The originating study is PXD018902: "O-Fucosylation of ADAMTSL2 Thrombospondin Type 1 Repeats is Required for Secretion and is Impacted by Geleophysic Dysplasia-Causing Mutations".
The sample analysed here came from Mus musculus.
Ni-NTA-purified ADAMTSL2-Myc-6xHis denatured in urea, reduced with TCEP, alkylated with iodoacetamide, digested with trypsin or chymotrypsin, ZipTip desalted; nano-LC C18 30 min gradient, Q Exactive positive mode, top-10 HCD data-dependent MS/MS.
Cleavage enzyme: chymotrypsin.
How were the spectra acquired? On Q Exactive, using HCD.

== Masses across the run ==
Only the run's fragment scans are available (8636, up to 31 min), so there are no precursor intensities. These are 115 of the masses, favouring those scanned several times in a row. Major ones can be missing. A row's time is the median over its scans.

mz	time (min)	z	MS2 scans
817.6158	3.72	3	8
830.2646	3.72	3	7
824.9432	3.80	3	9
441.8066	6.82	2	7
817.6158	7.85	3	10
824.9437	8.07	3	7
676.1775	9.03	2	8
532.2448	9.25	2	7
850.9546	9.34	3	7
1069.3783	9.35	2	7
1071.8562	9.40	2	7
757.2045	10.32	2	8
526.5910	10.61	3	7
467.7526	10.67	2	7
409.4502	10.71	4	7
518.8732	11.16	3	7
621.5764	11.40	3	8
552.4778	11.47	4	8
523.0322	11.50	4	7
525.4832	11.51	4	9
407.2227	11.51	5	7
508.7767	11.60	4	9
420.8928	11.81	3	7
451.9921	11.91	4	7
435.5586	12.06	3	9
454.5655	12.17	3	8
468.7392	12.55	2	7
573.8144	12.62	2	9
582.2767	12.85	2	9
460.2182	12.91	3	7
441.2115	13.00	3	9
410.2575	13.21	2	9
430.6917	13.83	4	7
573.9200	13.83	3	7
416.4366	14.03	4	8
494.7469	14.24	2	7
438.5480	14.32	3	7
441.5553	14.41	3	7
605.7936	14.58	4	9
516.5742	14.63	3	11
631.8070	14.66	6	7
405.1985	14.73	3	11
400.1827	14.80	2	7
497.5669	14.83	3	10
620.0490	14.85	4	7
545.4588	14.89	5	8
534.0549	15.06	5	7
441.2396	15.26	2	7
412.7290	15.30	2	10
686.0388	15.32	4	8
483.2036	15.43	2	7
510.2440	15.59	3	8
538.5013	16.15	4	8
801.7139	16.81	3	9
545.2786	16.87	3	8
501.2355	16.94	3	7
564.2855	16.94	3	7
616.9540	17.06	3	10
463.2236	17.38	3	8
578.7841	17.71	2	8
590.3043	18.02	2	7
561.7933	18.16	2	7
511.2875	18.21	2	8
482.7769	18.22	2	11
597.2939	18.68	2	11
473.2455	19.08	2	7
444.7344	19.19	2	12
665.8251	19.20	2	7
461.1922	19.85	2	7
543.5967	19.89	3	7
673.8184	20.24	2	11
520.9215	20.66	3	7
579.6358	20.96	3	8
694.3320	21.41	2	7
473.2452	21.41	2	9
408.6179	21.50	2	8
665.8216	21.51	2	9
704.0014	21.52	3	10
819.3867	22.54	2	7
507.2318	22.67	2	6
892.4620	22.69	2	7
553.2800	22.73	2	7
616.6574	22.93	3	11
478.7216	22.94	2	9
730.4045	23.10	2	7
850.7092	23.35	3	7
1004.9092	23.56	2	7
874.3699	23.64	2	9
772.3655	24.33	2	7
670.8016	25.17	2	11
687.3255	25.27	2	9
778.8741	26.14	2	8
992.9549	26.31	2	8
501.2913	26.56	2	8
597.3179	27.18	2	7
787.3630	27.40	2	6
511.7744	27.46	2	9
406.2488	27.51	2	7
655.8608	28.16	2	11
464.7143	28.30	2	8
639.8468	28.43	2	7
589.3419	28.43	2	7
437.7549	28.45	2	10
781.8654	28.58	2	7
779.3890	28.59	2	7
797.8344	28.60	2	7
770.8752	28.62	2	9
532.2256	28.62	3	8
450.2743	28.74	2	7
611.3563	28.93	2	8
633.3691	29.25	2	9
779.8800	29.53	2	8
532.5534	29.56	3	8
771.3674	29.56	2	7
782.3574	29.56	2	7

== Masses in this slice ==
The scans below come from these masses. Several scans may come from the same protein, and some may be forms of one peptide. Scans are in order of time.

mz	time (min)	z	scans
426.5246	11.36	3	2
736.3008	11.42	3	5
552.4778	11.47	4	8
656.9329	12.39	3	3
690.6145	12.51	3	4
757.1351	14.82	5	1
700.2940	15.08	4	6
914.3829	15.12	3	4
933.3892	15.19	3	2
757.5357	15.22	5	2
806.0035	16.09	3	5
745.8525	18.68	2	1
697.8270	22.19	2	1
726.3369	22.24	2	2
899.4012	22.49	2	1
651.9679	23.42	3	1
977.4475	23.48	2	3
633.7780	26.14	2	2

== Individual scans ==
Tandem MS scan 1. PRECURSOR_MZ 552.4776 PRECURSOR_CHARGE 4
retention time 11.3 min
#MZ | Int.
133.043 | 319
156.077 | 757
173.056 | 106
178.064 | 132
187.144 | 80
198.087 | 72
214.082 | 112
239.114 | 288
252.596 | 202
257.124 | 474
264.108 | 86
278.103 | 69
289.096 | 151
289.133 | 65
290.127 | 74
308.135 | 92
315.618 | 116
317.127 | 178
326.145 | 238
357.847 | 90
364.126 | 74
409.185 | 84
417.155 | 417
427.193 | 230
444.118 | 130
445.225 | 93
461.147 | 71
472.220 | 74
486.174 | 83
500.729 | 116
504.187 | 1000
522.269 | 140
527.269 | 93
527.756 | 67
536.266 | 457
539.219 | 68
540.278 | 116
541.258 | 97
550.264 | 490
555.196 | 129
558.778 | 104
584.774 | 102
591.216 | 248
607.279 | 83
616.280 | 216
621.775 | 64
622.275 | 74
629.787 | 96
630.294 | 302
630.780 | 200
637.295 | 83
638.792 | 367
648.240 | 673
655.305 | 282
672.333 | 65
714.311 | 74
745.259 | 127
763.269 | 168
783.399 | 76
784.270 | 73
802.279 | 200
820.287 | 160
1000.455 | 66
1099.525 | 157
Explained peaks: 156.077 [y1]; 257.124 [y2]; 417.155 [y3]; 504.187 [y4]; 252.596 [y4++]; 591.216 [y5]; 648.240 [y6]; 763.269 [y7]; 820.287 [y8]; 326.145 [b3]; 427.193 [b4]; 540.278 [b5]; 655.305 [b6]; 783.399 [b7]; 472.220 [b8++]; 1000.455 [b9]; 500.729 [b9++]; 1099.525 [b10]; 550.264 [b10++]; 239.114 [y2-H2O]; 486.174 [y4-H2O]; 315.618 [y6-H2O++]; 745.259 [y7-H2O]; 802.279 [y8-H2O]; 308.135 [b3-H2O]; 409.185 [b4-H2O]; 522.269 [b5-H2O]; 637.295 [b6-H2O]; 541.258 [b10-H2O++]; 714.311 [b13-NH3++]; 173.056 [int GD]; 289.096 [int C(cam)Q]; 289.133 [int KC(cam)]; 317.127 [int C(cam)GV]; 445.225 [int KC(cam)GV]; 461.147 [int C(cam)QGD]; 133.043 [C(cam) immonium]
Proposed sequence: STHTLDKC(cam)GVC(cam)QGDGSSC(cam)TH
ID confidence: 99%

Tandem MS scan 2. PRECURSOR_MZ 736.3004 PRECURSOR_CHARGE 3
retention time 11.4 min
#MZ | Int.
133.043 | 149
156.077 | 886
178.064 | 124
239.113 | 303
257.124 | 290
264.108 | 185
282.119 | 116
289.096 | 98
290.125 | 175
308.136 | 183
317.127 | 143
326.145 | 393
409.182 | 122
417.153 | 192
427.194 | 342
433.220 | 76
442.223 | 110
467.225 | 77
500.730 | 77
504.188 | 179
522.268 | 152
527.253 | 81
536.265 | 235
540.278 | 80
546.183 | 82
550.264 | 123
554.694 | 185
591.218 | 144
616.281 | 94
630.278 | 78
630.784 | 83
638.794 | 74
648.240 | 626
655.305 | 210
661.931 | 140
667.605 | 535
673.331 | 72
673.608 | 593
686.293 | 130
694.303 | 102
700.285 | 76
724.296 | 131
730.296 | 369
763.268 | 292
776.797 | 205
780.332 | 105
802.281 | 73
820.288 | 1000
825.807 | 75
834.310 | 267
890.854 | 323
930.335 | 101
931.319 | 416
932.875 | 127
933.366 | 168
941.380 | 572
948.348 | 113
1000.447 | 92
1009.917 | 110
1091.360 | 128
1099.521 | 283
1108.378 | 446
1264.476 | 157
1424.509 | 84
The same neutral mass as scan 1, in a different charge state and at about the same time. Recurring here: scan 1's y1, y2, y3, y4, y5, y6, y7 and y8.
Explained peaks: 156.077 [y1]; 257.124 [y2]; 417.153 [y3]; 504.188 [y4]; 591.218 [y5]; 648.240 [y6]; 763.268 [y7]; 820.288 [y8]; 948.348 [y9]; 1108.378 [y10]; 554.694 [y10++]; 1264.476 [y12]; 1424.509 [y13]; 776.797 [y14++]; 834.310 [y15++]; 890.854 [y16++]; 941.380 [y17++]; 1009.917 [y18++]; 673.608 [y18+++]; 326.145 [b3]; 427.194 [b4]; 540.278 [b5]; 655.305 [b6]; 1000.447 [b9]; 500.730 [b9++]; 1099.521 [b10]; 550.264 [b10++]; 630.278 [b11++]; 694.303 [b12++]; 780.332 [b14++]; 239.113 [y2-H2O]; 802.281 [y8-H2O]; 930.335 [y9-H2O]; 931.319 [y9-NH3]; 1091.360 [y10-NH3]; 546.183 [y10-NH3++]; 825.807 [y15-NH3++]; 932.875 [y17-NH3++]; 308.136 [b3-H2O]; 409.182 [b4-H2O]; 522.268 [b5-H2O]; 730.296 [prec-H2O+++]; 289.096 [int C(cam)Q]; 317.127 [int C(cam)GV]; 467.225 [int HTLD]; 133.043 [C(cam) immonium]; 630.784 [b11++ isotope]
Proposed sequence: STHTLDKC(cam)GVC(cam)QGDGSSC(cam)TH
ID confidence: 99%

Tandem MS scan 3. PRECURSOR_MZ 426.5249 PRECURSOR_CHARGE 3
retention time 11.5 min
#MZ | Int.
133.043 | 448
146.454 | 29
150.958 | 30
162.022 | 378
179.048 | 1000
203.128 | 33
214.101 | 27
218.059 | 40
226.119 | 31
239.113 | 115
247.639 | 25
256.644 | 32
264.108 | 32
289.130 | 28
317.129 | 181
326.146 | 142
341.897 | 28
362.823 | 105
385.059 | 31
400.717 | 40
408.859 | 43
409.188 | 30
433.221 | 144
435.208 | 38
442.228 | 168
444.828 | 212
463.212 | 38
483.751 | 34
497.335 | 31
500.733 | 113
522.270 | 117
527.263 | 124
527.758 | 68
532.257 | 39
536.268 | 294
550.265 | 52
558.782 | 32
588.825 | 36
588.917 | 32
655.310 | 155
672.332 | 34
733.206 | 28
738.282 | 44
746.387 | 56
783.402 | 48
Against scan 2, the neutral mass is about 929.33 Da lighter. The peaks in common include that scan's b3, b6, b9++ and b10++. Moved by the same mass: scan 2's y10 to 179.048 (y1 here).
Explained peaks: 179.048 [y1]; 326.146 [b3]; 214.101 [b4++]; 655.310 [b6]; 783.402 [b7]; 500.733 [b9++]; 550.265 [b10++]; 317.129 [y3-H2O]; 409.188 [b4-H2O]; 522.270 [b5-H2O]; 463.212 [b8-H2O++]; 133.043 [C(cam) immonium]
Proposed sequence: STHTLDKC(cam)GVC(cam)
ID confidence: 99%

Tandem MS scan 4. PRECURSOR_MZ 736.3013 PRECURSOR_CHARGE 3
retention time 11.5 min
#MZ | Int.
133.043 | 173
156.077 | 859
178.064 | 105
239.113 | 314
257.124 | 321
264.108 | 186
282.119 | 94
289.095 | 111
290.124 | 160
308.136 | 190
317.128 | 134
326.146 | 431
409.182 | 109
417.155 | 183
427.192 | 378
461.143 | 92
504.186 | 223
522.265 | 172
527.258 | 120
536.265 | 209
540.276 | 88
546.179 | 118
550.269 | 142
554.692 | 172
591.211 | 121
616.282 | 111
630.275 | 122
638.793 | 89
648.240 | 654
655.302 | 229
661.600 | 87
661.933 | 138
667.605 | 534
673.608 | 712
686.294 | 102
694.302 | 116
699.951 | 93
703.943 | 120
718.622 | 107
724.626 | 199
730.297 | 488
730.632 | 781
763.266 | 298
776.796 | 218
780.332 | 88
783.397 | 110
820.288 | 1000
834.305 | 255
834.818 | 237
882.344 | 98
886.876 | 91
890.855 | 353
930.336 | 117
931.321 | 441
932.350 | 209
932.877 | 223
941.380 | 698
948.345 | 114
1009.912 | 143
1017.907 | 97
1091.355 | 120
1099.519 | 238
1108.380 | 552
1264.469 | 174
Same neutral mass as scan 1, at another charge and at about the same time. Recurring here: that scan's y1, y2, y3, y4, y5, y6, y7 and y8.
Explained peaks: 156.077 [y1]; 257.124 [y2]; 417.155 [y3]; 504.186 [y4]; 591.211 [y5]; 648.240 [y6]; 763.266 [y7]; 820.288 [y8]; 948.345 [y9]; 1108.380 [y10]; 554.692 [y10++]; 1264.469 [y12]; 776.796 [y14++]; 834.305 [y15++]; 890.855 [y16++]; 941.380 [y17++]; 1009.912 [y18++]; 673.608 [y18+++]; 326.146 [b3]; 427.192 [b4]; 540.276 [b5]; 655.302 [b6]; 783.397 [b7]; 1099.519 [b10]; 550.269 [b10++]; 630.275 [b11++]; 694.302 [b12++]; 780.332 [b14++]; 239.113 [y2-H2O]; 930.336 [y9-H2O]; 931.321 [y9-NH3]; 1091.355 [y10-NH3]; 546.179 [y10-NH3++]; 882.344 [y16-NH3++]; 932.877 [y17-NH3++]; 308.136 [b3-H2O]; 409.182 [b4-H2O]; 522.265 [b5-H2O]; 886.876 [b17-H2O++]; 1017.907 [b19-NH3++]; 730.297 [prec-H2O+++]; 730.632 [prec-NH3+++]; 289.095 [int C(cam)Q]; 317.128 [int C(cam)GV]; 461.143 [int C(cam)QGD]; 133.043 [C(cam) immonium]
Proposed sequence: STHTLDKC(cam)GVC(cam)QGDGSSC(cam)TH
ID confidence: 99%

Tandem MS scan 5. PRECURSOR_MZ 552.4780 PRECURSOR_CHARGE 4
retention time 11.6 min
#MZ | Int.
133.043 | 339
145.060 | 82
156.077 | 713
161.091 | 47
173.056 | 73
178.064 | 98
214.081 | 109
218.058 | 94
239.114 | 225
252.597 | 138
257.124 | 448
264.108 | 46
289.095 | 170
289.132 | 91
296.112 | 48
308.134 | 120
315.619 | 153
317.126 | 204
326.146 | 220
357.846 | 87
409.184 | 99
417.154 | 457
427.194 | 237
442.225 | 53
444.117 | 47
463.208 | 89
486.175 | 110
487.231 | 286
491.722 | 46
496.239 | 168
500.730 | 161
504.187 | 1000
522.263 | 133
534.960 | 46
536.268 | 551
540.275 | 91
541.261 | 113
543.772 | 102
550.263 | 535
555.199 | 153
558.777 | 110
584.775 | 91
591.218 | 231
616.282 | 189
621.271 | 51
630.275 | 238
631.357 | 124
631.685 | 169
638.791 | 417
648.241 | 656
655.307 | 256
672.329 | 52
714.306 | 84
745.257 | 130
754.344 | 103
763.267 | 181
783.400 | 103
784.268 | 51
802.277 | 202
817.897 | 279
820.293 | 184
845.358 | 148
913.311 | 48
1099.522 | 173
The same neutral mass as scan 4, in a different charge state and at about the same time. Shared peaks include scan 4's y1, y2, y3, y4, y5, y6, y7 and y8.
Explained peaks: 156.077 [y1]; 257.124 [y2]; 417.154 [y3]; 504.187 [y4]; 252.597 [y4++]; 591.218 [y5]; 296.112 [y5++]; 648.241 [y6]; 763.267 [y7]; 820.293 [y8]; 326.146 [b3]; 427.194 [b4]; 540.275 [b5]; 655.307 [b6]; 783.400 [b7]; 500.730 [b9++]; 1099.522 [b10]; 550.263 [b10++]; 630.275 [b11++]; 463.208 [b12+++]; 239.114 [y2-H2O]; 486.175 [y4-H2O]; 315.619 [y6-H2O++]; 745.257 [y7-H2O]; 802.277 [y8-H2O]; 308.134 [b3-H2O]; 409.184 [b4-H2O]; 522.263 [b5-H2O]; 491.722 [b9-H2O++]; 541.261 [b10-H2O++]; 621.271 [b11-H2O++]; 714.306 [b13-NH3++]; 161.091 [a2]; 145.060 [int GS]; 173.056 [int GD]; 218.058 [int C(cam)G]; 289.095 [int C(cam)Q]; 289.132 [int KC(cam)]; 317.126 [int C(cam)GV]; 133.043 [C(cam) immonium]
Proposed sequence: STHTLDKC(cam)GVC(cam)QGDGSSC(cam)TH
ID confidence: 99%

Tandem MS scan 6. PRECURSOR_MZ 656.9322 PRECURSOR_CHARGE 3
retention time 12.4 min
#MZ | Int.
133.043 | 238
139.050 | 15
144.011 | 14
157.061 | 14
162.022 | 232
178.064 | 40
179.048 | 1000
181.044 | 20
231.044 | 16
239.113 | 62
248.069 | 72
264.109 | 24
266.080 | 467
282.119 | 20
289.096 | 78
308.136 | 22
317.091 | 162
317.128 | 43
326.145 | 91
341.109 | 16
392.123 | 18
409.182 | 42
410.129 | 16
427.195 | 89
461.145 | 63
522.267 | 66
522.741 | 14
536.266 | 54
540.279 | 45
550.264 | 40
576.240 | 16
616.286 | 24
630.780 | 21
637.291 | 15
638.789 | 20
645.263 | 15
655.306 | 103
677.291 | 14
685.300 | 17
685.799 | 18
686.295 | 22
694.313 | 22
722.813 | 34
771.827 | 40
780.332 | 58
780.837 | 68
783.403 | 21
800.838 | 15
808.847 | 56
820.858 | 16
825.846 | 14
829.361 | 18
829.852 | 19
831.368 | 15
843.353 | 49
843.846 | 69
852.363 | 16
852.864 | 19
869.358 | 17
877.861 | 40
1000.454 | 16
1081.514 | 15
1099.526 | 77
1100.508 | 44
Against scan 2, this peptide measures about 238.10 Da lighter. Recurring here: scan 2's b4, b5, b6, b9, b10, b10++, b12++ and b14++. Moved by the same mass: that scan's y3 to 179.048 (y1 here), y4 to 266.080 (y2 here), y6 to 410.129 (y4 here).
Explained peaks: 179.048 [y1]; 266.080 [y2]; 410.129 [y4]; 326.145 [b3]; 427.195 [b4]; 540.279 [b5]; 655.306 [b6]; 783.403 [b7]; 1000.454 [b9]; 1099.526 [b10]; 550.264 [b10++]; 694.313 [b12++]; 722.813 [b13++]; 780.332 [b14++]; 808.847 [b15++]; 852.363 [b16++]; 248.069 [y2-H2O]; 392.123 [y4-H2O]; 308.136 [b3-H2O]; 409.182 [b4-H2O]; 522.267 [b5-H2O]; 637.291 [b6-H2O]; 1081.514 [b10-H2O]; 685.300 [b12-H2O++]; 685.799 [b12-NH3++]; 771.827 [b14-NH3++]; 843.353 [b16-H2O++]; 843.846 [b16-NH3++]; 239.113 [int TH]; 289.096 [int C(cam)Q]; 317.128 [int C(cam)GV]; 461.145 [int C(cam)QGD]; 133.043 [C(cam) immonium]; 686.295 [b12-NH3++ isotope]; 780.837 [b14++ isotope]; 852.864 [b16++ isotope]
Proposed sequence: STHTLDKC(cam)GVC(cam)QGDGSSC(cam)
ID confidence: 99%

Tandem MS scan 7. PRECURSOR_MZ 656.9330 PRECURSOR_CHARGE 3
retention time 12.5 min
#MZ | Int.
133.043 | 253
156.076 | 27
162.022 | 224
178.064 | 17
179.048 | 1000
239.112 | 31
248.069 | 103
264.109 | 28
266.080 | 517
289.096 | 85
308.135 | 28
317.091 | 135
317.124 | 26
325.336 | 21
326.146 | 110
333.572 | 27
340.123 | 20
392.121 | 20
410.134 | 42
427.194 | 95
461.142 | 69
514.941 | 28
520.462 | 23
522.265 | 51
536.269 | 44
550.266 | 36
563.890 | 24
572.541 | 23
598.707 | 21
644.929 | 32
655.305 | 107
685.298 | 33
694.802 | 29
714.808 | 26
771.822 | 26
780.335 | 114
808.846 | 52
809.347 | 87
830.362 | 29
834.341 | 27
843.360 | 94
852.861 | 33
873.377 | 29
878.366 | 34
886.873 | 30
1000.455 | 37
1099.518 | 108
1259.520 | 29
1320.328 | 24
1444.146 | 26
The same precursor as scan 6 and at about the same time. Shared peaks include that scan's b9, b10, b10++, b14++, b15++, y1, y2 and y4.
Explained peaks: 179.048 [y1]; 266.080 [y2]; 410.134 [y4]; 326.146 [b3]; 427.194 [b4]; 655.305 [b6]; 1000.455 [b9]; 1099.518 [b10]; 550.266 [b10++]; 780.335 [b14++]; 808.846 [b15++]; 248.069 [y2-H2O]; 392.121 [y4-H2O]; 308.135 [b3-H2O]; 522.265 [b5-H2O]; 685.298 [b12-H2O++]; 771.822 [b14-NH3++]; 843.360 [b16-H2O++]; 886.873 [b17-H2O++]; 239.112 [int TH]; 289.096 [int C(cam)Q]; 461.142 [int C(cam)QGD]; 133.043 [C(cam) immonium]; 809.347 [b15++ isotope]
Proposed sequence: STHTLDKC(cam)GVC(cam)QGDGSSC(cam)
ID confidence: 99%

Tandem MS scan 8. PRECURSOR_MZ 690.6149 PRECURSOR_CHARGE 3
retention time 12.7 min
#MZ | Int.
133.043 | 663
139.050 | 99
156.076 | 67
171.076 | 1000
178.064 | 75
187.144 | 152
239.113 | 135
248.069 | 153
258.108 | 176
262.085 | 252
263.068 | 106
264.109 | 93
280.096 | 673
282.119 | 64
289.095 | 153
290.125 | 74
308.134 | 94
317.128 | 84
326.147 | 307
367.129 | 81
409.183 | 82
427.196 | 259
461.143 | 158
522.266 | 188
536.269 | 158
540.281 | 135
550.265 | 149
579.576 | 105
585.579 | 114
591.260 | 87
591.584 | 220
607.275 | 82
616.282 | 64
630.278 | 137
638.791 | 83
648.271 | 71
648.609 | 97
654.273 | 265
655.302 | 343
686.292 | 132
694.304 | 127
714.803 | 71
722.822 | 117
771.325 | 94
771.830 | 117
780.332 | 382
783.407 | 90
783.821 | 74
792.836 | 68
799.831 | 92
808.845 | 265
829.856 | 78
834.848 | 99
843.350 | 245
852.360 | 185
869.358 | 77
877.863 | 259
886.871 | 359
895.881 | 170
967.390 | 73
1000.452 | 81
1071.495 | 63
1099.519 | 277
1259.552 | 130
Relative to scan 7, the neutral mass is about 101.05 Da heavier. Shared peaks include scan 7's b3, b4, b6, b9, b10, b10++, b14++ and b15++. Shifted by that mass: scan 7's y1 to 280.096 (y2 here), y2 to 367.129 (y3 here).
Explained peaks: 280.096 [y2]; 367.129 [y3]; 326.147 [b3]; 427.196 [b4]; 540.281 [b5]; 655.302 [b6]; 783.407 [b7]; 1000.452 [b9]; 1099.519 [b10]; 550.265 [b10++]; 1259.552 [b11]; 630.278 [b11++]; 694.304 [b12++]; 722.822 [b13++]; 780.332 [b14++]; 808.845 [b15++]; 852.360 [b16++]; 895.881 [b17++]; 262.085 [y2-H2O]; 171.076 [b2-H2O]; 308.134 [b3-H2O]; 409.183 [b4-H2O]; 522.266 [b5-H2O]; 771.325 [b14-H2O++]; 771.830 [b14-NH3++]; 799.831 [b15-H2O++]; 843.350 [b16-H2O++]; 886.871 [b17-H2O++]; 967.390 [b18-NH3++]; 239.113 [int TH]; 248.069 [int SC(cam)]; 289.095 [int C(cam)Q]; 317.128 [int C(cam)GV]; 461.143 [int C(cam)QGD]; 133.043 [C(cam) immonium]
Proposed sequence: STHTLDKC(cam)GVC(cam)QGDGSSC(cam)T
ID confidence: 99%

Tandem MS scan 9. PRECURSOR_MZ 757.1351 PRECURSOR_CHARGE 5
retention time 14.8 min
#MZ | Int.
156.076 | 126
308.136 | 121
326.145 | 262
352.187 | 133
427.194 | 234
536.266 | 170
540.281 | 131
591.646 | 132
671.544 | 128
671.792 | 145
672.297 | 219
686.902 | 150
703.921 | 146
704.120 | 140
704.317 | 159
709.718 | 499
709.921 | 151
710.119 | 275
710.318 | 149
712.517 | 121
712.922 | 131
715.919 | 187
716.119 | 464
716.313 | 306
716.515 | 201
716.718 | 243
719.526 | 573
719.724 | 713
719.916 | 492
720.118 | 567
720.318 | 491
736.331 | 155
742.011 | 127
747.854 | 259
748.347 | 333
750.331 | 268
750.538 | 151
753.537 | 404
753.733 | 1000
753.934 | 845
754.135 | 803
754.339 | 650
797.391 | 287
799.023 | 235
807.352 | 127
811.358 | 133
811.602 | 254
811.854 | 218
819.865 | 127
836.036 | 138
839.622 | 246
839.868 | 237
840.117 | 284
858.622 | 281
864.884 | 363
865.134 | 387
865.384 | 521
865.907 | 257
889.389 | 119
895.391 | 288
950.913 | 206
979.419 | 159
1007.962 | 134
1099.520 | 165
Explained peaks: 352.187 [y3]; 747.854 [y13++]; 797.391 [y14++]; 865.907 [y15++]; 799.023 [y22+++]; 326.145 [b3]; 427.194 [b4]; 540.281 [b5]; 1099.520 [b10]; 308.136 [b3-H2O]; 753.537 [prec-H2O^5]; 753.733 [prec-NH3^5]; 753.934 [prec-NH3^5 isotope]; 754.135 [prec-NH3^5 2nd isotope]; 754.339 [prec-NH3^5 3rd isotope]
Proposed sequence: STHTLDKC(cam)GVC(cam)QGDGSSC(cam)THVTGNYRKGN(deam)NHLGY
ID confidence: 35%
Other contenders: STHTLDKC(cam)GVC(cam)QGDGSSC(cam)THVTGNYRKGNN(deam)HLGY (prob. 30%); STHTLDKC(cam)GVC(cam)QGDGSSC(cam)THVTGN(deam)YRKGNNHLGY (prob. 15%)
Localization is not certain.

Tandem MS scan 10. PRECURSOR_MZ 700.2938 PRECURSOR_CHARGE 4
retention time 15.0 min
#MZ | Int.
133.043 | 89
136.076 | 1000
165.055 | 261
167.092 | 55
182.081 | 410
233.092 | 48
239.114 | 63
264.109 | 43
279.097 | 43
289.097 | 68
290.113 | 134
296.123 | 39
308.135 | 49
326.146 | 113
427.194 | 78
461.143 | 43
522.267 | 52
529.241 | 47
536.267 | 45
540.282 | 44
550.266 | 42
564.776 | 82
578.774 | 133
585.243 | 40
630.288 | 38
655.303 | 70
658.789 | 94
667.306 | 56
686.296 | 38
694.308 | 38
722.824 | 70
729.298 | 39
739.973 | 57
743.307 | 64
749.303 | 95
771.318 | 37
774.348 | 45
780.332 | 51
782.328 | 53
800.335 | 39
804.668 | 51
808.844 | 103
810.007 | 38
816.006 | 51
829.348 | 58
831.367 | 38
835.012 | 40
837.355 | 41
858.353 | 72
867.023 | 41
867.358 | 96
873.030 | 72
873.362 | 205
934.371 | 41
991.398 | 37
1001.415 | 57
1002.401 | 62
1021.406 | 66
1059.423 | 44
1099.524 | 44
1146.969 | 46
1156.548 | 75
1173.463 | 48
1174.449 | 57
Relative to scan 5, this peptide measures about 591.26 Da heavier. The peaks in common include that scan's b3, b4, b5 and b6.
Explained peaks: 182.081 [y1]; 296.123 [y2]; 326.146 [b3]; 427.194 [b4]; 540.282 [b5]; 655.303 [b6]; 529.241 [b9++]; 1156.548 [b10]; 578.774 [b10++]; 658.789 [b11++]; 722.824 [b12++]; 808.844 [b14++]; 837.355 [b15++]; 749.303 [b20+++]; 782.328 [b21+++]; 816.006 [b22+++]; 835.012 [b23+++]; 873.030 [b24+++]; 279.097 [y2-NH3]; 774.348 [y7-NH3]; 934.371 [y8-NH3]; 1021.406 [y9-NH3]; 308.135 [b3-H2O]; 522.267 [b5-H2O]; 800.335 [b14-NH3++]; 239.114 [int TH]; 289.097 [int C(cam)Q]; 461.143 [int C(cam)QGD]; 133.043 [C(cam) immonium]; 136.076 [Y immonium]; 873.362 [b24+++ isotope]
Proposed sequence: STHTLDK(cam)C(cam)GVC(cam)QGDGSSC(cam)THVTGNY
ID confidence: 65%

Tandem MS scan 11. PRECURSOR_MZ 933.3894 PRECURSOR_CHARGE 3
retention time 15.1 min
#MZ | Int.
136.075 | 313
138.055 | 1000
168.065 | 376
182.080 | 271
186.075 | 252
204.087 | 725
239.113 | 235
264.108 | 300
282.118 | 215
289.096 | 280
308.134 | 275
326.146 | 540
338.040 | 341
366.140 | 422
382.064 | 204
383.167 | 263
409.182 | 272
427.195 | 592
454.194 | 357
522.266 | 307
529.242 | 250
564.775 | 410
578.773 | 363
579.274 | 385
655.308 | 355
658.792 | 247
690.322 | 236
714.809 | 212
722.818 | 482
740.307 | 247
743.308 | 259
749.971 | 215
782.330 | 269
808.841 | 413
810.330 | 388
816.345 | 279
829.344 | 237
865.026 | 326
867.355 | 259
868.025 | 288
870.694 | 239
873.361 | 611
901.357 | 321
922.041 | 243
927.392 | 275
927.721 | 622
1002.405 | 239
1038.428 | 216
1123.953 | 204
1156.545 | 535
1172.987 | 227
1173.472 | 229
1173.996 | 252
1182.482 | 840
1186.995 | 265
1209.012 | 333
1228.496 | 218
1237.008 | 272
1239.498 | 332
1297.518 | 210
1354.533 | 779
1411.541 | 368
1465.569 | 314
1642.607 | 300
Compared with scan 5, this peptide measures about 591.26 Da heavier. Recurring here: scan 5's b3, b4 and b6. Moved by the same mass: scan 5's y5 to 1182.482 (y11 here), y7 to 1354.533 (y13 here).
Explained peaks: 182.080 [y1]; 454.194 [y4]; 690.322 [y6]; 1038.428 [y9]; 1182.482 [y11]; 1297.518 [y12]; 1354.533 [y13]; 1642.607 [y15]; 1237.008 [y22++]; 870.694 [y23+++]; 326.146 [b3]; 427.195 [b4]; 655.308 [b6]; 529.242 [b9++]; 1156.545 [b10]; 578.773 [b10++]; 658.792 [b11++]; 722.818 [b12++]; 808.841 [b14++]; 1172.987 [b21++]; 1465.569 [y14-NH3]; 1228.496 [y22-NH3++]; 308.134 [b3-H2O]; 409.182 [b4-H2O]; 522.266 [b5-H2O]; 927.392 [prec-H2O+++]; 927.721 [prec-NH3+++]; 239.113 [int TH]; 289.096 [int C(cam)Q]; 136.075 [Y immonium]; 579.274 [b10++ isotope]
Proposed sequence: STHTLDK(cam)C(cam)GVC(cam)QGDGSSC(cam)THVTGNY
ID confidence: 70%

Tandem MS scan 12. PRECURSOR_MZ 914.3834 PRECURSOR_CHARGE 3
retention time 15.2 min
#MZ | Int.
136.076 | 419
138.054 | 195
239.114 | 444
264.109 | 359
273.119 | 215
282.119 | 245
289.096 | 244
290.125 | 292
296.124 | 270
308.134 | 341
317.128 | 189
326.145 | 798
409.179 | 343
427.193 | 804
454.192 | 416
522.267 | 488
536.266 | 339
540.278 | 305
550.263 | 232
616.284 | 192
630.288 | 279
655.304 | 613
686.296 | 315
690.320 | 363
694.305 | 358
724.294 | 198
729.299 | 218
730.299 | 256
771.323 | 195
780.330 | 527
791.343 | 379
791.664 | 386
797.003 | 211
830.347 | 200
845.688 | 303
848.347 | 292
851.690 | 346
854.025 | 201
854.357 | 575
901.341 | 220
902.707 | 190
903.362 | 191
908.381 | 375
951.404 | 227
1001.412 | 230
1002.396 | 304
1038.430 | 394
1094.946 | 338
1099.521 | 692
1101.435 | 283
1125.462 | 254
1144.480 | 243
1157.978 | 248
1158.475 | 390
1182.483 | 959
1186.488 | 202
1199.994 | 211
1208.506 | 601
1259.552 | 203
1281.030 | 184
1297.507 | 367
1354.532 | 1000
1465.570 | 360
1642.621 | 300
Compared with scan 5, this peptide measures about 534.25 Da heavier. Recurring here: scan 5's b3, b4, b5, b6, b10 and b10++. Shifted by that mass: that scan's y1 to 690.320 (y6 here), y3 to 951.404 (y8 here), y4 to 1038.430 (y9 here), y5 to 1125.462 (y10 here), y6 to 1182.483 (y11 here).
Explained peaks: 296.124 [y2]; 454.192 [y4]; 690.320 [y6]; 951.404 [y8]; 1038.430 [y9]; 1125.462 [y10]; 1182.483 [y11]; 1297.507 [y12]; 1354.532 [y13]; 1642.621 [y15]; 1101.435 [y20++]; 1157.978 [y21++]; 1208.506 [y22++]; 851.690 [y23+++]; 326.145 [b3]; 427.193 [b4]; 540.278 [b5]; 655.304 [b6]; 1099.521 [b10]; 550.263 [b10++]; 1259.552 [b11]; 694.305 [b12++]; 780.330 [b14++]; 1094.946 [b20++]; 1144.480 [b21++]; 1465.570 [y14-NH3]; 1199.994 [y22-NH3++]; 308.134 [b3-H2O]; 409.179 [b4-H2O]; 522.267 [b5-H2O]; 771.323 [b14-H2O++]; 1186.488 [b22-NH3++]; 908.381 [prec-H2O+++]; 239.114 [int TH]; 273.119 [int TGN]; 289.096 [int C(cam)Q]; 317.128 [int C(cam)GV]; 136.076 [Y immonium]; 1158.475 [y21++ isotope]
Proposed sequence: STHTLDKC(cam)GVC(cam)QGDGSSC(cam)THVTGNY
ID confidence: 99%

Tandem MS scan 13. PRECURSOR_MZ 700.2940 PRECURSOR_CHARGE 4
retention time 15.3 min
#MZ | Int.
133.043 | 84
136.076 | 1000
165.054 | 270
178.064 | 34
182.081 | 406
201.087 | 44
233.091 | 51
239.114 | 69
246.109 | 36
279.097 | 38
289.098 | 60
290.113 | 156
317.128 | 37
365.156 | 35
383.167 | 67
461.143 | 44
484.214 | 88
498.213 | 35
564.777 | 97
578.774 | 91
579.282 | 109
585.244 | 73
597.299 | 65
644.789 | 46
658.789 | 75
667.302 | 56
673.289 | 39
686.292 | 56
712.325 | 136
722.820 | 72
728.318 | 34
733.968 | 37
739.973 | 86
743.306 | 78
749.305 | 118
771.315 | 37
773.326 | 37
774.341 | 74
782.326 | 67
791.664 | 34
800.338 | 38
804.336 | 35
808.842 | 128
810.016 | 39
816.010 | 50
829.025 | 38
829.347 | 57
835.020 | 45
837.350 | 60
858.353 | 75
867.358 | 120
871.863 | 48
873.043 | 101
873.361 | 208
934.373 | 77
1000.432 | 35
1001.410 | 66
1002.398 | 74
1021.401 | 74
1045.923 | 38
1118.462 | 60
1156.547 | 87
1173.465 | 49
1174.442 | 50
Compared with scan 12, this peptide measures about 57.02 Da heavier. Moved by the same mass: that scan's b3 to 383.167, b4 to 484.214, b5 to 597.299, b6 to 712.325, b10 to 1156.547.
Explained peaks: 182.081 [y1]; 246.109 [b2]; 383.167 [b3]; 484.214 [b4]; 597.299 [b5]; 712.325 [b6]; 1156.547 [b10]; 578.774 [b10++]; 658.789 [b11++]; 722.820 [b12++]; 808.842 [b14++]; 837.350 [b15++]; 749.305 [b20+++]; 782.326 [b21+++]; 816.010 [b22+++]; 835.020 [b23+++]; 279.097 [y2-NH3]; 673.289 [y6-NH3]; 774.341 [y7-NH3]; 934.373 [y8-NH3]; 1021.401 [y9-NH3]; 365.156 [b3-H2O]; 579.282 [b5-H2O]; 871.863 [b16-H2O++]; 1045.923 [b19-H2O++]; 239.114 [int TH]; 289.098 [int C(cam)Q]; 317.128 [int C(cam)GV]; 461.143 [int C(cam)QGD]; 498.213 [int C(cam)THV]; 133.043 [C(cam) immonium]; 136.076 [Y immonium]
Proposed sequence: (cam)-STHTLDKC(cam)GVC(cam)QGDGSSC(cam)THVTGNY
ID confidence: 65%
Other contenders: STH(cam)TLDKC(cam)GVC(cam)QGDGSSC(cam)THVTGNY (prob. 5%)
Localization is not certain.

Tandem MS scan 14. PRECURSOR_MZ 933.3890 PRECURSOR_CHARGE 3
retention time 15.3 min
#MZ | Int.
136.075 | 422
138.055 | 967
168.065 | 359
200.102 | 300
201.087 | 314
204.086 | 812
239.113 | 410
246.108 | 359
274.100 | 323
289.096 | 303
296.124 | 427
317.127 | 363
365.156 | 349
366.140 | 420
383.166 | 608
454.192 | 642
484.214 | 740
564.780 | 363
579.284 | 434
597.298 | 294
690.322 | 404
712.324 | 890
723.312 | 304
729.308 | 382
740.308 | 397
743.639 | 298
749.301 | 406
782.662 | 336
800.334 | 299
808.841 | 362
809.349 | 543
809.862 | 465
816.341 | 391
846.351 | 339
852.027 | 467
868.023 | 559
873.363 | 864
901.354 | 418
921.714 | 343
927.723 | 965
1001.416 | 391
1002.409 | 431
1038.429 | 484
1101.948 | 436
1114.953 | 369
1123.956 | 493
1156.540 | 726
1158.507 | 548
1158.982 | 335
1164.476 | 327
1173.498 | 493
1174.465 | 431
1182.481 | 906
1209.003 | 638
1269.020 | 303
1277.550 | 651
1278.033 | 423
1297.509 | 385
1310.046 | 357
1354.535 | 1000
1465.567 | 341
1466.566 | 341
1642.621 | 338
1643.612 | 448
Compared with scan 12, the neutral mass is about 57.02 Da heavier. The peaks in common include that scan's y2, y4, y6, y9, y11, y12, y13 and y15. Moved by the same mass: scan 12's b3 to 383.166, b4 to 484.214, b5 to 597.298, b6 to 712.324, b10 to 1156.540.
Explained peaks: 296.124 [y2]; 454.192 [y4]; 690.322 [y6]; 1038.429 [y9]; 1182.481 [y11]; 1297.509 [y12]; 1354.535 [y13]; 1642.621 [y15]; 246.108 [b2]; 383.166 [b3]; 484.214 [b4]; 597.298 [b5]; 712.324 [b6]; 1156.540 [b10]; 808.841 [b14++]; 1164.476 [y11-H2O]; 1465.567 [y14-NH3]; 365.156 [b3-H2O]; 579.284 [b5-H2O]; 800.334 [b14-NH3++]; 317.127 [int C(cam)GV]; 136.075 [Y immonium]; 809.349 [b14++ isotope]; 1466.566 [y14-NH3 isotope]; 1643.612 [y15 isotope]
Proposed sequence: (cam)-STHTLDKC(cam)GVC(cam)QGDGSSC(cam)THVTGNY
ID confidence: 60%
Other contenders: STH(cam)TLDKC(cam)GVC(cam)QGDGSSC(cam)THVTGNY (prob. 10%)
Localization is not certain.

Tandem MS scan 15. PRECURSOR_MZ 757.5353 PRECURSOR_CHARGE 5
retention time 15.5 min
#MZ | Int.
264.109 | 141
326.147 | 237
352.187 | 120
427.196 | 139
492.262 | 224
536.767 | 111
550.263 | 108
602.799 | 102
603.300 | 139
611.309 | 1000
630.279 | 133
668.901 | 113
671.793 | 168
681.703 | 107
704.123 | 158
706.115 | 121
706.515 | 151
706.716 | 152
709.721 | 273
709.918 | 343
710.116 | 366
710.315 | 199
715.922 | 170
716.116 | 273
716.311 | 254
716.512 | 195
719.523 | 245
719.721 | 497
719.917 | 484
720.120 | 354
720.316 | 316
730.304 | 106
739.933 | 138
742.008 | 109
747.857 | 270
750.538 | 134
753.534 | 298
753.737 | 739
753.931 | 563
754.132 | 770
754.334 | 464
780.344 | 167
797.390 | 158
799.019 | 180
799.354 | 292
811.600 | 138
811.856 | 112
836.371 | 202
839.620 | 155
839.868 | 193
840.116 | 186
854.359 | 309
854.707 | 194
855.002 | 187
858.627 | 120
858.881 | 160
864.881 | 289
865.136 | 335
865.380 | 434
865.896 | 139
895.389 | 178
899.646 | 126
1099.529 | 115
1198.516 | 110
Explained peaks: 352.187 [y3]; 603.300 [y5]; 611.309 [y10++]; 747.857 [y13++]; 797.390 [y14++]; 799.019 [y22+++]; 1198.516 [y32+++]; 719.523 [y32^5]; 326.147 [b3]; 427.196 [b4]; 1099.529 [b10]; 550.263 [b10++]; 630.279 [b11++]; 780.344 [b14++]; 730.304 [b20+++]; 854.359 [b24+++]; 602.799 [y10-NH3++]; 753.534 [prec-H2O^5]; 753.737 [prec-NH3^5]; 719.721 [y32^5 isotope]; 719.917 [y32^5 2nd isotope]; 720.120 [y32^5 3rd isotope]; 753.931 [prec-NH3^5 isotope]; 754.132 [prec-NH3^5 2nd isotope]; 754.334 [prec-NH3^5 3rd isotope]; 799.354 [y22+++ isotope]
Proposed sequence: STHTLDKC(cam)GVC(cam)QGDGSSC(cam)THVTGN(deam)YRKGNNHLGY isolated at M+2
ID confidence: 70%
Other contenders: STHTLDKC(cam)GVC(cam)QGDGSSC(cam)THVTGNYRKGN(deam)NHLGY isolated at M+2 (prob. 15%); STHTLDKC(cam)GVC(cam)QGDGSSC(cam)THVTGNYRKGNN(deam)HLGY isolated at M+2 (prob. 5%)

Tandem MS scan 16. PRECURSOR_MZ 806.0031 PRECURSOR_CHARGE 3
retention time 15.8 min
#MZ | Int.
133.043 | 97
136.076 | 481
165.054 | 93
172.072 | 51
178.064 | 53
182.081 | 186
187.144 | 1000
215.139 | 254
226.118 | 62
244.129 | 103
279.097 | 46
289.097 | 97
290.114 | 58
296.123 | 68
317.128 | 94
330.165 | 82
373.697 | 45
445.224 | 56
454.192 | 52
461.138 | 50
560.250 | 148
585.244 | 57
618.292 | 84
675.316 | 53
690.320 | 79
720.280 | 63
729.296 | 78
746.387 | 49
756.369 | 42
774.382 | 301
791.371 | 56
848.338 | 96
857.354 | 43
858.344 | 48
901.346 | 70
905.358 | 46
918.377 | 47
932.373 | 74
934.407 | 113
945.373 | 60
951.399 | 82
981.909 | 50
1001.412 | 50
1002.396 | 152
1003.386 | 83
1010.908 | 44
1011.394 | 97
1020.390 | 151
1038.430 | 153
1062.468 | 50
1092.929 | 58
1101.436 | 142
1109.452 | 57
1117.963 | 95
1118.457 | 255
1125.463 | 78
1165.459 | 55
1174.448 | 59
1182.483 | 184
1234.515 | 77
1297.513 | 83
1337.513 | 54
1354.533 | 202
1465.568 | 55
Compared with scan 12, the neutral mass is about 325.14 Da lighter. Shared peaks include scan 12's y6, y8, y9, y10, y11, y12, y13 and y20++. Moved by the same mass, divided by the ion's charge: that scan's b5 to 215.139 (b2 here), b6 to 330.165 (b3 here), b10 to 774.382 (b7 here), b11 to 934.407 (b8 here), b20++ to 932.373 (b17++ here).
Explained peaks: 182.081 [y1]; 296.123 [y2]; 454.192 [y4]; 690.320 [y6]; 791.371 [y7]; 951.399 [y8]; 1038.430 [y9]; 1125.463 [y10]; 1182.483 [y11]; 1297.513 [y12]; 1354.533 [y13]; 1101.436 [y20++]; 215.139 [b2]; 330.165 [b3]; 618.292 [b5]; 675.316 [b6]; 774.382 [b7]; 934.407 [b8]; 1062.468 [b9]; 560.250 [b10++]; 1234.515 [b11]; 932.373 [b17++]; 981.909 [b18++]; 1117.963 [b21++]; 279.097 [y2-NH3]; 1165.459 [y11-NH3]; 1337.513 [y13-NH3]; 1465.568 [y14-NH3]; 1092.929 [y20-NH3++]; 756.369 [b7-H2O]; 1109.452 [b21-NH3++]; 187.144 [a2]; 746.387 [a7]; 172.072 [int GN]; 244.129 [int DK]; 289.097 [int C(cam)Q]; 317.128 [int C(cam)GV]; 445.224 [int KC(cam)GV]; 133.043 [C(cam) immonium]; 136.076 [Y immonium]
Proposed sequence: TLDKC(cam)GVC(cam)QGDGSSC(cam)THVTGNY
ID confidence: 99%

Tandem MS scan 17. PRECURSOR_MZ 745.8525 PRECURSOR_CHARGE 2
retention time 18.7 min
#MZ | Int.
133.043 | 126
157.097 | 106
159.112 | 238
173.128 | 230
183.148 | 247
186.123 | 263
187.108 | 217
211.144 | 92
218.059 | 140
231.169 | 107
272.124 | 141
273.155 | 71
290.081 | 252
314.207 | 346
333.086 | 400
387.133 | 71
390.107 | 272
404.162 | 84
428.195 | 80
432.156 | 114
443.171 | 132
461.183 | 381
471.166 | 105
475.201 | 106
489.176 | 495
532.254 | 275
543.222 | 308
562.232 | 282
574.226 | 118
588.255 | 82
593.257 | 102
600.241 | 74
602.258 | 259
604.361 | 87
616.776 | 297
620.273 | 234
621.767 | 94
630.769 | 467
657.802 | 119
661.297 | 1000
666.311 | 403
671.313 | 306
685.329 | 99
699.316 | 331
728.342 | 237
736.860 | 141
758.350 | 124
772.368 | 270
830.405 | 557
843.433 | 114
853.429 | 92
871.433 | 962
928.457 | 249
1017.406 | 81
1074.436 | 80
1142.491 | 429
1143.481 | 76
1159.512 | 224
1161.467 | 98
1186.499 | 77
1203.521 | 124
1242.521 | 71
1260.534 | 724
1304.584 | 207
Explained peaks: 231.169 [y2]; 620.273 [y6]; 830.405 [y8]; 1304.584 [y12]; 187.108 [b2]; 532.254 [b5]; 661.297 [b6]; 758.350 [b7]; 871.433 [b8]; 928.457 [b9]; 1203.521 [b11]; 602.258 [b11++]; 1260.534 [b12]; 630.769 [b12++]; 853.429 [b8-H2O]; 1186.499 [b11-NH3]; 593.257 [b11-H2O++]; 1242.521 [b12-H2O]; 621.767 [b12-H2O++]; 159.112 [a2]; 843.433 [a8]; 157.097 [int GV]; 183.148 [int PI-CO]; 186.123 [int GK]; 211.144 [int PI]; 218.059 [int GC(cam)]; 272.124 [int DGV]; 273.155 [int SGK]; 290.081 [int C(cam)E]; 333.086 [int GC(cam)D]; 387.133 [int C(cam)EP]; 390.107 [int GC(cam)DG]; 428.195 [int PIGC(cam)]; 432.156 [int C(cam)DGV]; 543.222 [int PIGC(cam)D]; 600.241 [int PIGC(cam)DG]; 133.043 [C(cam) immonium]
Proposed sequence: VSGKC(cam)EPIGC(cam)DGVL
ID confidence: 99%

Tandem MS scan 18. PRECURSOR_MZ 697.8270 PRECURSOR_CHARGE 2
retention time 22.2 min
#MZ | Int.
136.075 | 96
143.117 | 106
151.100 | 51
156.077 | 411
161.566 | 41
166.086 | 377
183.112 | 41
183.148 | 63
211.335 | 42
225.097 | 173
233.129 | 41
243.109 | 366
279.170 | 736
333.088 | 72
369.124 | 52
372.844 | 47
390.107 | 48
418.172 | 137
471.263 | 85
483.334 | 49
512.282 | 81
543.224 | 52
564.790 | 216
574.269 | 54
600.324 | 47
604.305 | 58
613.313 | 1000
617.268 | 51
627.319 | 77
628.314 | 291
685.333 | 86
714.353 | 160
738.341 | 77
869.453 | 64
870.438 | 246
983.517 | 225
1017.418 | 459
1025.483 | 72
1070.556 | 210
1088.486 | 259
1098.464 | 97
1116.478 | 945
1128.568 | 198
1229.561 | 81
Explained peaks: 166.086 [y1]; 279.170 [y2]; 418.172 [b3]; 628.314 [b5]; 685.333 [b6]; 1017.418 [b9]; 1116.478 [b10]; 1229.561 [b11]; 1098.464 [b10-H2O]; 1088.486 [a10]; 333.088 [int GC(cam)D]; 390.107 [int GC(cam)DG]; 543.224 [int PIGC(cam)D]
Proposed sequence: KC(cam)EPIGC(cam)DGVLF
ID confidence: 99%

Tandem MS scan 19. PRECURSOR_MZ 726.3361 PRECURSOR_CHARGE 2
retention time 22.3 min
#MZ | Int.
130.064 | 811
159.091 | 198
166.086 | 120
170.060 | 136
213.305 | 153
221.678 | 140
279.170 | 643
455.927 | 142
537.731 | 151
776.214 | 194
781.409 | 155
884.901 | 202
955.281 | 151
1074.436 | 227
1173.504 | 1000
Against scan 18, the neutral mass is about 57.02 Da heavier. The peaks in common include scan 18's y1 and y2. Shifted by that mass: scan 18's b9 to 1074.436 (b10 here), b10 to 1173.504 (b11 here).
Explained peaks: 166.086 [y1]; 279.170 [y2]; 1074.436 [b10]; 1173.504 [b11]
Proposed sequence: GKC(cam)EPIGC(cam)DGVLF
ID confidence: 90%

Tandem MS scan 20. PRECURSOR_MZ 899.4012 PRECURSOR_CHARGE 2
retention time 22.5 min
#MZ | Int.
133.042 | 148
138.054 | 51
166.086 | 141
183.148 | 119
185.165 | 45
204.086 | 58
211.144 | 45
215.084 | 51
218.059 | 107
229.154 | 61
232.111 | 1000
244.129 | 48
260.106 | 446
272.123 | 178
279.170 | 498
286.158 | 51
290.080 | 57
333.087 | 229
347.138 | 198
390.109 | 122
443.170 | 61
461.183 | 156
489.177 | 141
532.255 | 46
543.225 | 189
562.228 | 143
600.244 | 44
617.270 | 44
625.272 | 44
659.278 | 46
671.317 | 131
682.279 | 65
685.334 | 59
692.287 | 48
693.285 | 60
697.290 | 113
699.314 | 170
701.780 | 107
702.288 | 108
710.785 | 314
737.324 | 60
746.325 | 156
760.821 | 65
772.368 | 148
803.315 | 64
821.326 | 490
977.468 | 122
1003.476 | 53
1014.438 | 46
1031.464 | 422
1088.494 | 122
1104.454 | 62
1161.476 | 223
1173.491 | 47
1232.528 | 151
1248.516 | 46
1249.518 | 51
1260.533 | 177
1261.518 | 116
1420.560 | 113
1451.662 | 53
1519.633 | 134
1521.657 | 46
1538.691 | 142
Against scan 19, the neutral mass is about 346.13 Da heavier. The peaks in common include that scan's y1 and y2. Moved by the same mass: that scan's b10 to 1420.560 (b13 here), b11 to 1519.633 (b14 here).
Explained peaks: 166.086 [y1]; 279.170 [y2]; 977.468 [y9]; 1451.662 [y13]; 1538.691 [y14]; 260.106 [b2]; 347.138 [b3]; 532.255 [b5]; 692.287 [b6]; 821.326 [b7]; 1031.464 [b9]; 1088.494 [b10]; 1248.516 [b11]; 682.279 [b12++]; 1420.560 [b13]; 710.785 [b13++]; 1519.633 [b14]; 1521.657 [y14-NH3]; 803.315 [b7-H2O]; 1014.438 [b9-NH3]; 701.780 [b13-H2O++]; 133.042 [a1]; 232.111 [a2]; 1003.476 [a9]; 183.148 [int PI-CO]; 211.144 [int PI]; 218.059 [int GC(cam)]; 244.129 [int VSG]; 272.123 [int DGV]; 290.080 [int C(cam)E]; 333.087 [int GC(cam)D]; 390.109 [int GC(cam)DG]; 543.225 [int PIGC(cam)D]; 600.244 [int PIGC(cam)DG]; 1249.518 [b11 isotope]
Proposed sequence: C(cam)VSGKC(cam)EPIGC(cam)DGVLF
ID confidence: 99%

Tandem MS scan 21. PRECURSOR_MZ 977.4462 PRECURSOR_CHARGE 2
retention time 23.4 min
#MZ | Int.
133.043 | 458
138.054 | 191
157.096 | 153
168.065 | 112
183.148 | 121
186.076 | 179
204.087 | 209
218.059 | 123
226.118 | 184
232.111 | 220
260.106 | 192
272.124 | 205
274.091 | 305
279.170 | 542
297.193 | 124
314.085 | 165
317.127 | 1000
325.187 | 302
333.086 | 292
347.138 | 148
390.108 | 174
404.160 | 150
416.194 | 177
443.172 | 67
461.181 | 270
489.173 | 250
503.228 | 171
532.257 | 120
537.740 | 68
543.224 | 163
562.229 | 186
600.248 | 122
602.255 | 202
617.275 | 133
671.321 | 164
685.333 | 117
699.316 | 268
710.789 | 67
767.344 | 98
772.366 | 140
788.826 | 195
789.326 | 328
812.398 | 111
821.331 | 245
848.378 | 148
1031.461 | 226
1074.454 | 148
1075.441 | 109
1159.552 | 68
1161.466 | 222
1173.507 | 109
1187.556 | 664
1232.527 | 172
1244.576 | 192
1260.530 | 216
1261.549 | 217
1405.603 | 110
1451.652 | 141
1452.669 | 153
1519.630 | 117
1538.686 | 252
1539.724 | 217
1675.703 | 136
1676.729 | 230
Compared with scan 20, the neutral mass is about 156.09 Da heavier. Recurring here: scan 20's y2, y13 and y14. Shifted by that mass: that scan's b2 to 416.194 (b4 here), b3 to 503.228 (b5 here), b6 to 848.378 (b8 here), b9 to 1187.556 (b11 here), b10 to 1244.576 (b12 here).
Explained peaks: 279.170 [y2]; 767.344 [y7]; 1451.652 [y13]; 1538.686 [y14]; 157.096 [b2]; 317.127 [b3]; 416.194 [b4]; 503.228 [b5]; 848.378 [b8]; 1074.454 [b10]; 537.740 [b10++]; 1187.556 [b11]; 1244.576 [b12]; 1519.630 [b14]; 788.826 [b15++]; 1675.703 [b16]; 671.321 [b7-NH3]; 1159.552 [a11]; 272.124 [int DGV]; 333.086 [int GC(cam)D]; 347.138 [int C(cam)VS]; 390.108 [int GC(cam)DG]; 404.160 [int C(cam)VSG]; 543.224 [int PIGC(cam)D]; 133.043 [C(cam) immonium]; 789.326 [b15++ isotope]
Proposed sequence: GVC(cam)VSGKC(cam)EPIGC(cam)DGVLF
ID confidence: 99%

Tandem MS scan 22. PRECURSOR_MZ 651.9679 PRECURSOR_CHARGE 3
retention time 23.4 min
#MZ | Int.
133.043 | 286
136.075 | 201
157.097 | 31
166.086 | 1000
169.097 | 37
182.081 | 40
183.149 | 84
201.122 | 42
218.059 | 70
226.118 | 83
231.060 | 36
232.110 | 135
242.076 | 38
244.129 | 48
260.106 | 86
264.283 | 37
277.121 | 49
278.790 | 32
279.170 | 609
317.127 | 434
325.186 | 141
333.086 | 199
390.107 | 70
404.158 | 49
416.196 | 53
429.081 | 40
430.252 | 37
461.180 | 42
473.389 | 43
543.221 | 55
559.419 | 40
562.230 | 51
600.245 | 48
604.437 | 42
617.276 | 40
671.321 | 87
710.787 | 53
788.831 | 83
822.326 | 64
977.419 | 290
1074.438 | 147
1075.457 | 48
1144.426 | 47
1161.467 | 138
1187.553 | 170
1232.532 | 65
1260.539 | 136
Same neutral mass as scan 21, in a different charge state and at about the same time. Shared peaks include scan 21's b2, b3, b4, b11, b15++ and y2.
Explained peaks: 166.086 [y1]; 279.170 [y2]; 157.097 [b2]; 317.127 [b3]; 416.196 [b4]; 977.419 [b9]; 1187.553 [b11]; 788.831 [b15++]; 671.321 [b7-NH3]; 218.059 [int GC(cam)]; 226.118 [int VSG-H2O]; 232.110 [int VC(cam)-CO]; 244.129 [int VSG]; 260.106 [int VC(cam)]; 333.086 [int GC(cam)D]; 390.107 [int GC(cam)DG]; 404.158 [int C(cam)VSG]; 543.221 [int PIGC(cam)D]; 600.245 [int PIGC(cam)DG]; 133.043 [C(cam) immonium]
Proposed sequence: GVC(cam)VSGKC(cam)EPIGC(cam)DGVLF
ID confidence: 90%

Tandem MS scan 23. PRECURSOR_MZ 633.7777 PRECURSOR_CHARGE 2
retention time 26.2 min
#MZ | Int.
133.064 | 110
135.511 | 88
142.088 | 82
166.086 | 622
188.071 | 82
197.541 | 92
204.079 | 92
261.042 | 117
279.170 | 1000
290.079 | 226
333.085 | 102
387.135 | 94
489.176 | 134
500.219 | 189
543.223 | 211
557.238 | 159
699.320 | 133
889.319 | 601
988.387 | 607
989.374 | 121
Against scan 18, this peptide measures about 128.10 Da lighter. Shared peaks include scan 18's y1 and y2. Moved by the same mass: that scan's b3 to 290.079 (b2 here), b5 to 500.219 (b4 here), b6 to 557.238 (b5 here), b9 to 889.319 (b8 here), b10 to 988.387 (b9 here).
Explained peaks: 166.086 [y1]; 279.170 [y2]; 290.079 [b2]; 387.135 [b3]; 500.219 [b4]; 557.238 [b5]; 889.319 [b8]; 988.387 [b9]; 333.085 [int GC(cam)D]; 543.223 [int PIGC(cam)D]
Proposed sequence: C(cam)EPIGC(cam)DGVLF
ID confidence: 99%

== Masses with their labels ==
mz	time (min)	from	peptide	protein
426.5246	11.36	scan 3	STHTLDKC(cam)GVC(cam)	Adamtsl2
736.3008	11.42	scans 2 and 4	STHTLDKC(cam)GVC(cam)QGDGSSC(cam)TH	Adamtsl2
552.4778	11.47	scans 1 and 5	STHTLDKC(cam)GVC(cam)QGDGSSC(cam)TH	Adamtsl2
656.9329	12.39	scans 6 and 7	STHTLDKC(cam)GVC(cam)QGDGSSC(cam)	Adamtsl2
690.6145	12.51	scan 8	STHTLDKC(cam)GVC(cam)QGDGSSC(cam)T	Adamtsl2
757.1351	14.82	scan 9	STHTLDKC(cam)GVC(cam)QGDGSSC(cam)THVTGNYRKGN(deam)NHLGY (site uncertain)	Adamtsl2
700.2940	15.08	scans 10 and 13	(cam)-STHTLDKC(cam)GVC(cam)QGDGSSC(cam)THVTGNY (uncertain)	Adamtsl2, if the peptide is right
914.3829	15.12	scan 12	STHTLDKC(cam)GVC(cam)QGDGSSC(cam)THVTGNY	Adamtsl2
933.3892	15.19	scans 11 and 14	STHTLDK(cam)C(cam)GVC(cam)QGDGSSC(cam)THVTGNY (uncertain)	Adamtsl2, if the peptide is right
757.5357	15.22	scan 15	STHTLDKC(cam)GVC(cam)QGDGSSC(cam)THVTGN(deam)YRKGNNHLGY isolated at M+2 (uncertain)	Adamtsl2
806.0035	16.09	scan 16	TLDKC(cam)GVC(cam)QGDGSSC(cam)THVTGNY	Adamtsl2
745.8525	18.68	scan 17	VSGKC(cam)EPIGC(cam)DGVL	Adamtsl2
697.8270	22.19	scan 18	KC(cam)EPIGC(cam)DGVLF	Adamtsl2
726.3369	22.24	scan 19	GKC(cam)EPIGC(cam)DGVLF	Adamtsl2
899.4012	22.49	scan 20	C(cam)VSGKC(cam)EPIGC(cam)DGVLF	Adamtsl2
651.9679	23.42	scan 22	GVC(cam)VSGKC(cam)EPIGC(cam)DGVLF	Adamtsl2
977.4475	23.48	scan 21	GVC(cam)VSGKC(cam)EPIGC(cam)DGVLF	Adamtsl2
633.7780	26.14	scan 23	C(cam)EPIGC(cam)DGVLF	Adamtsl2

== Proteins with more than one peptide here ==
- Scans 1, 2, 3, 4, 5, 6, 7, 8, 9, 12, 15, 16, 17, 18, 19, 20, 21, 22 and 23: 13 peptides of ADAMTS-like protein 2 (Adamtsl2, Q7TSK7). These scans cover residues 178-229 of its 957 residues. Scans 10, 11, 13 and 14 may belong here too.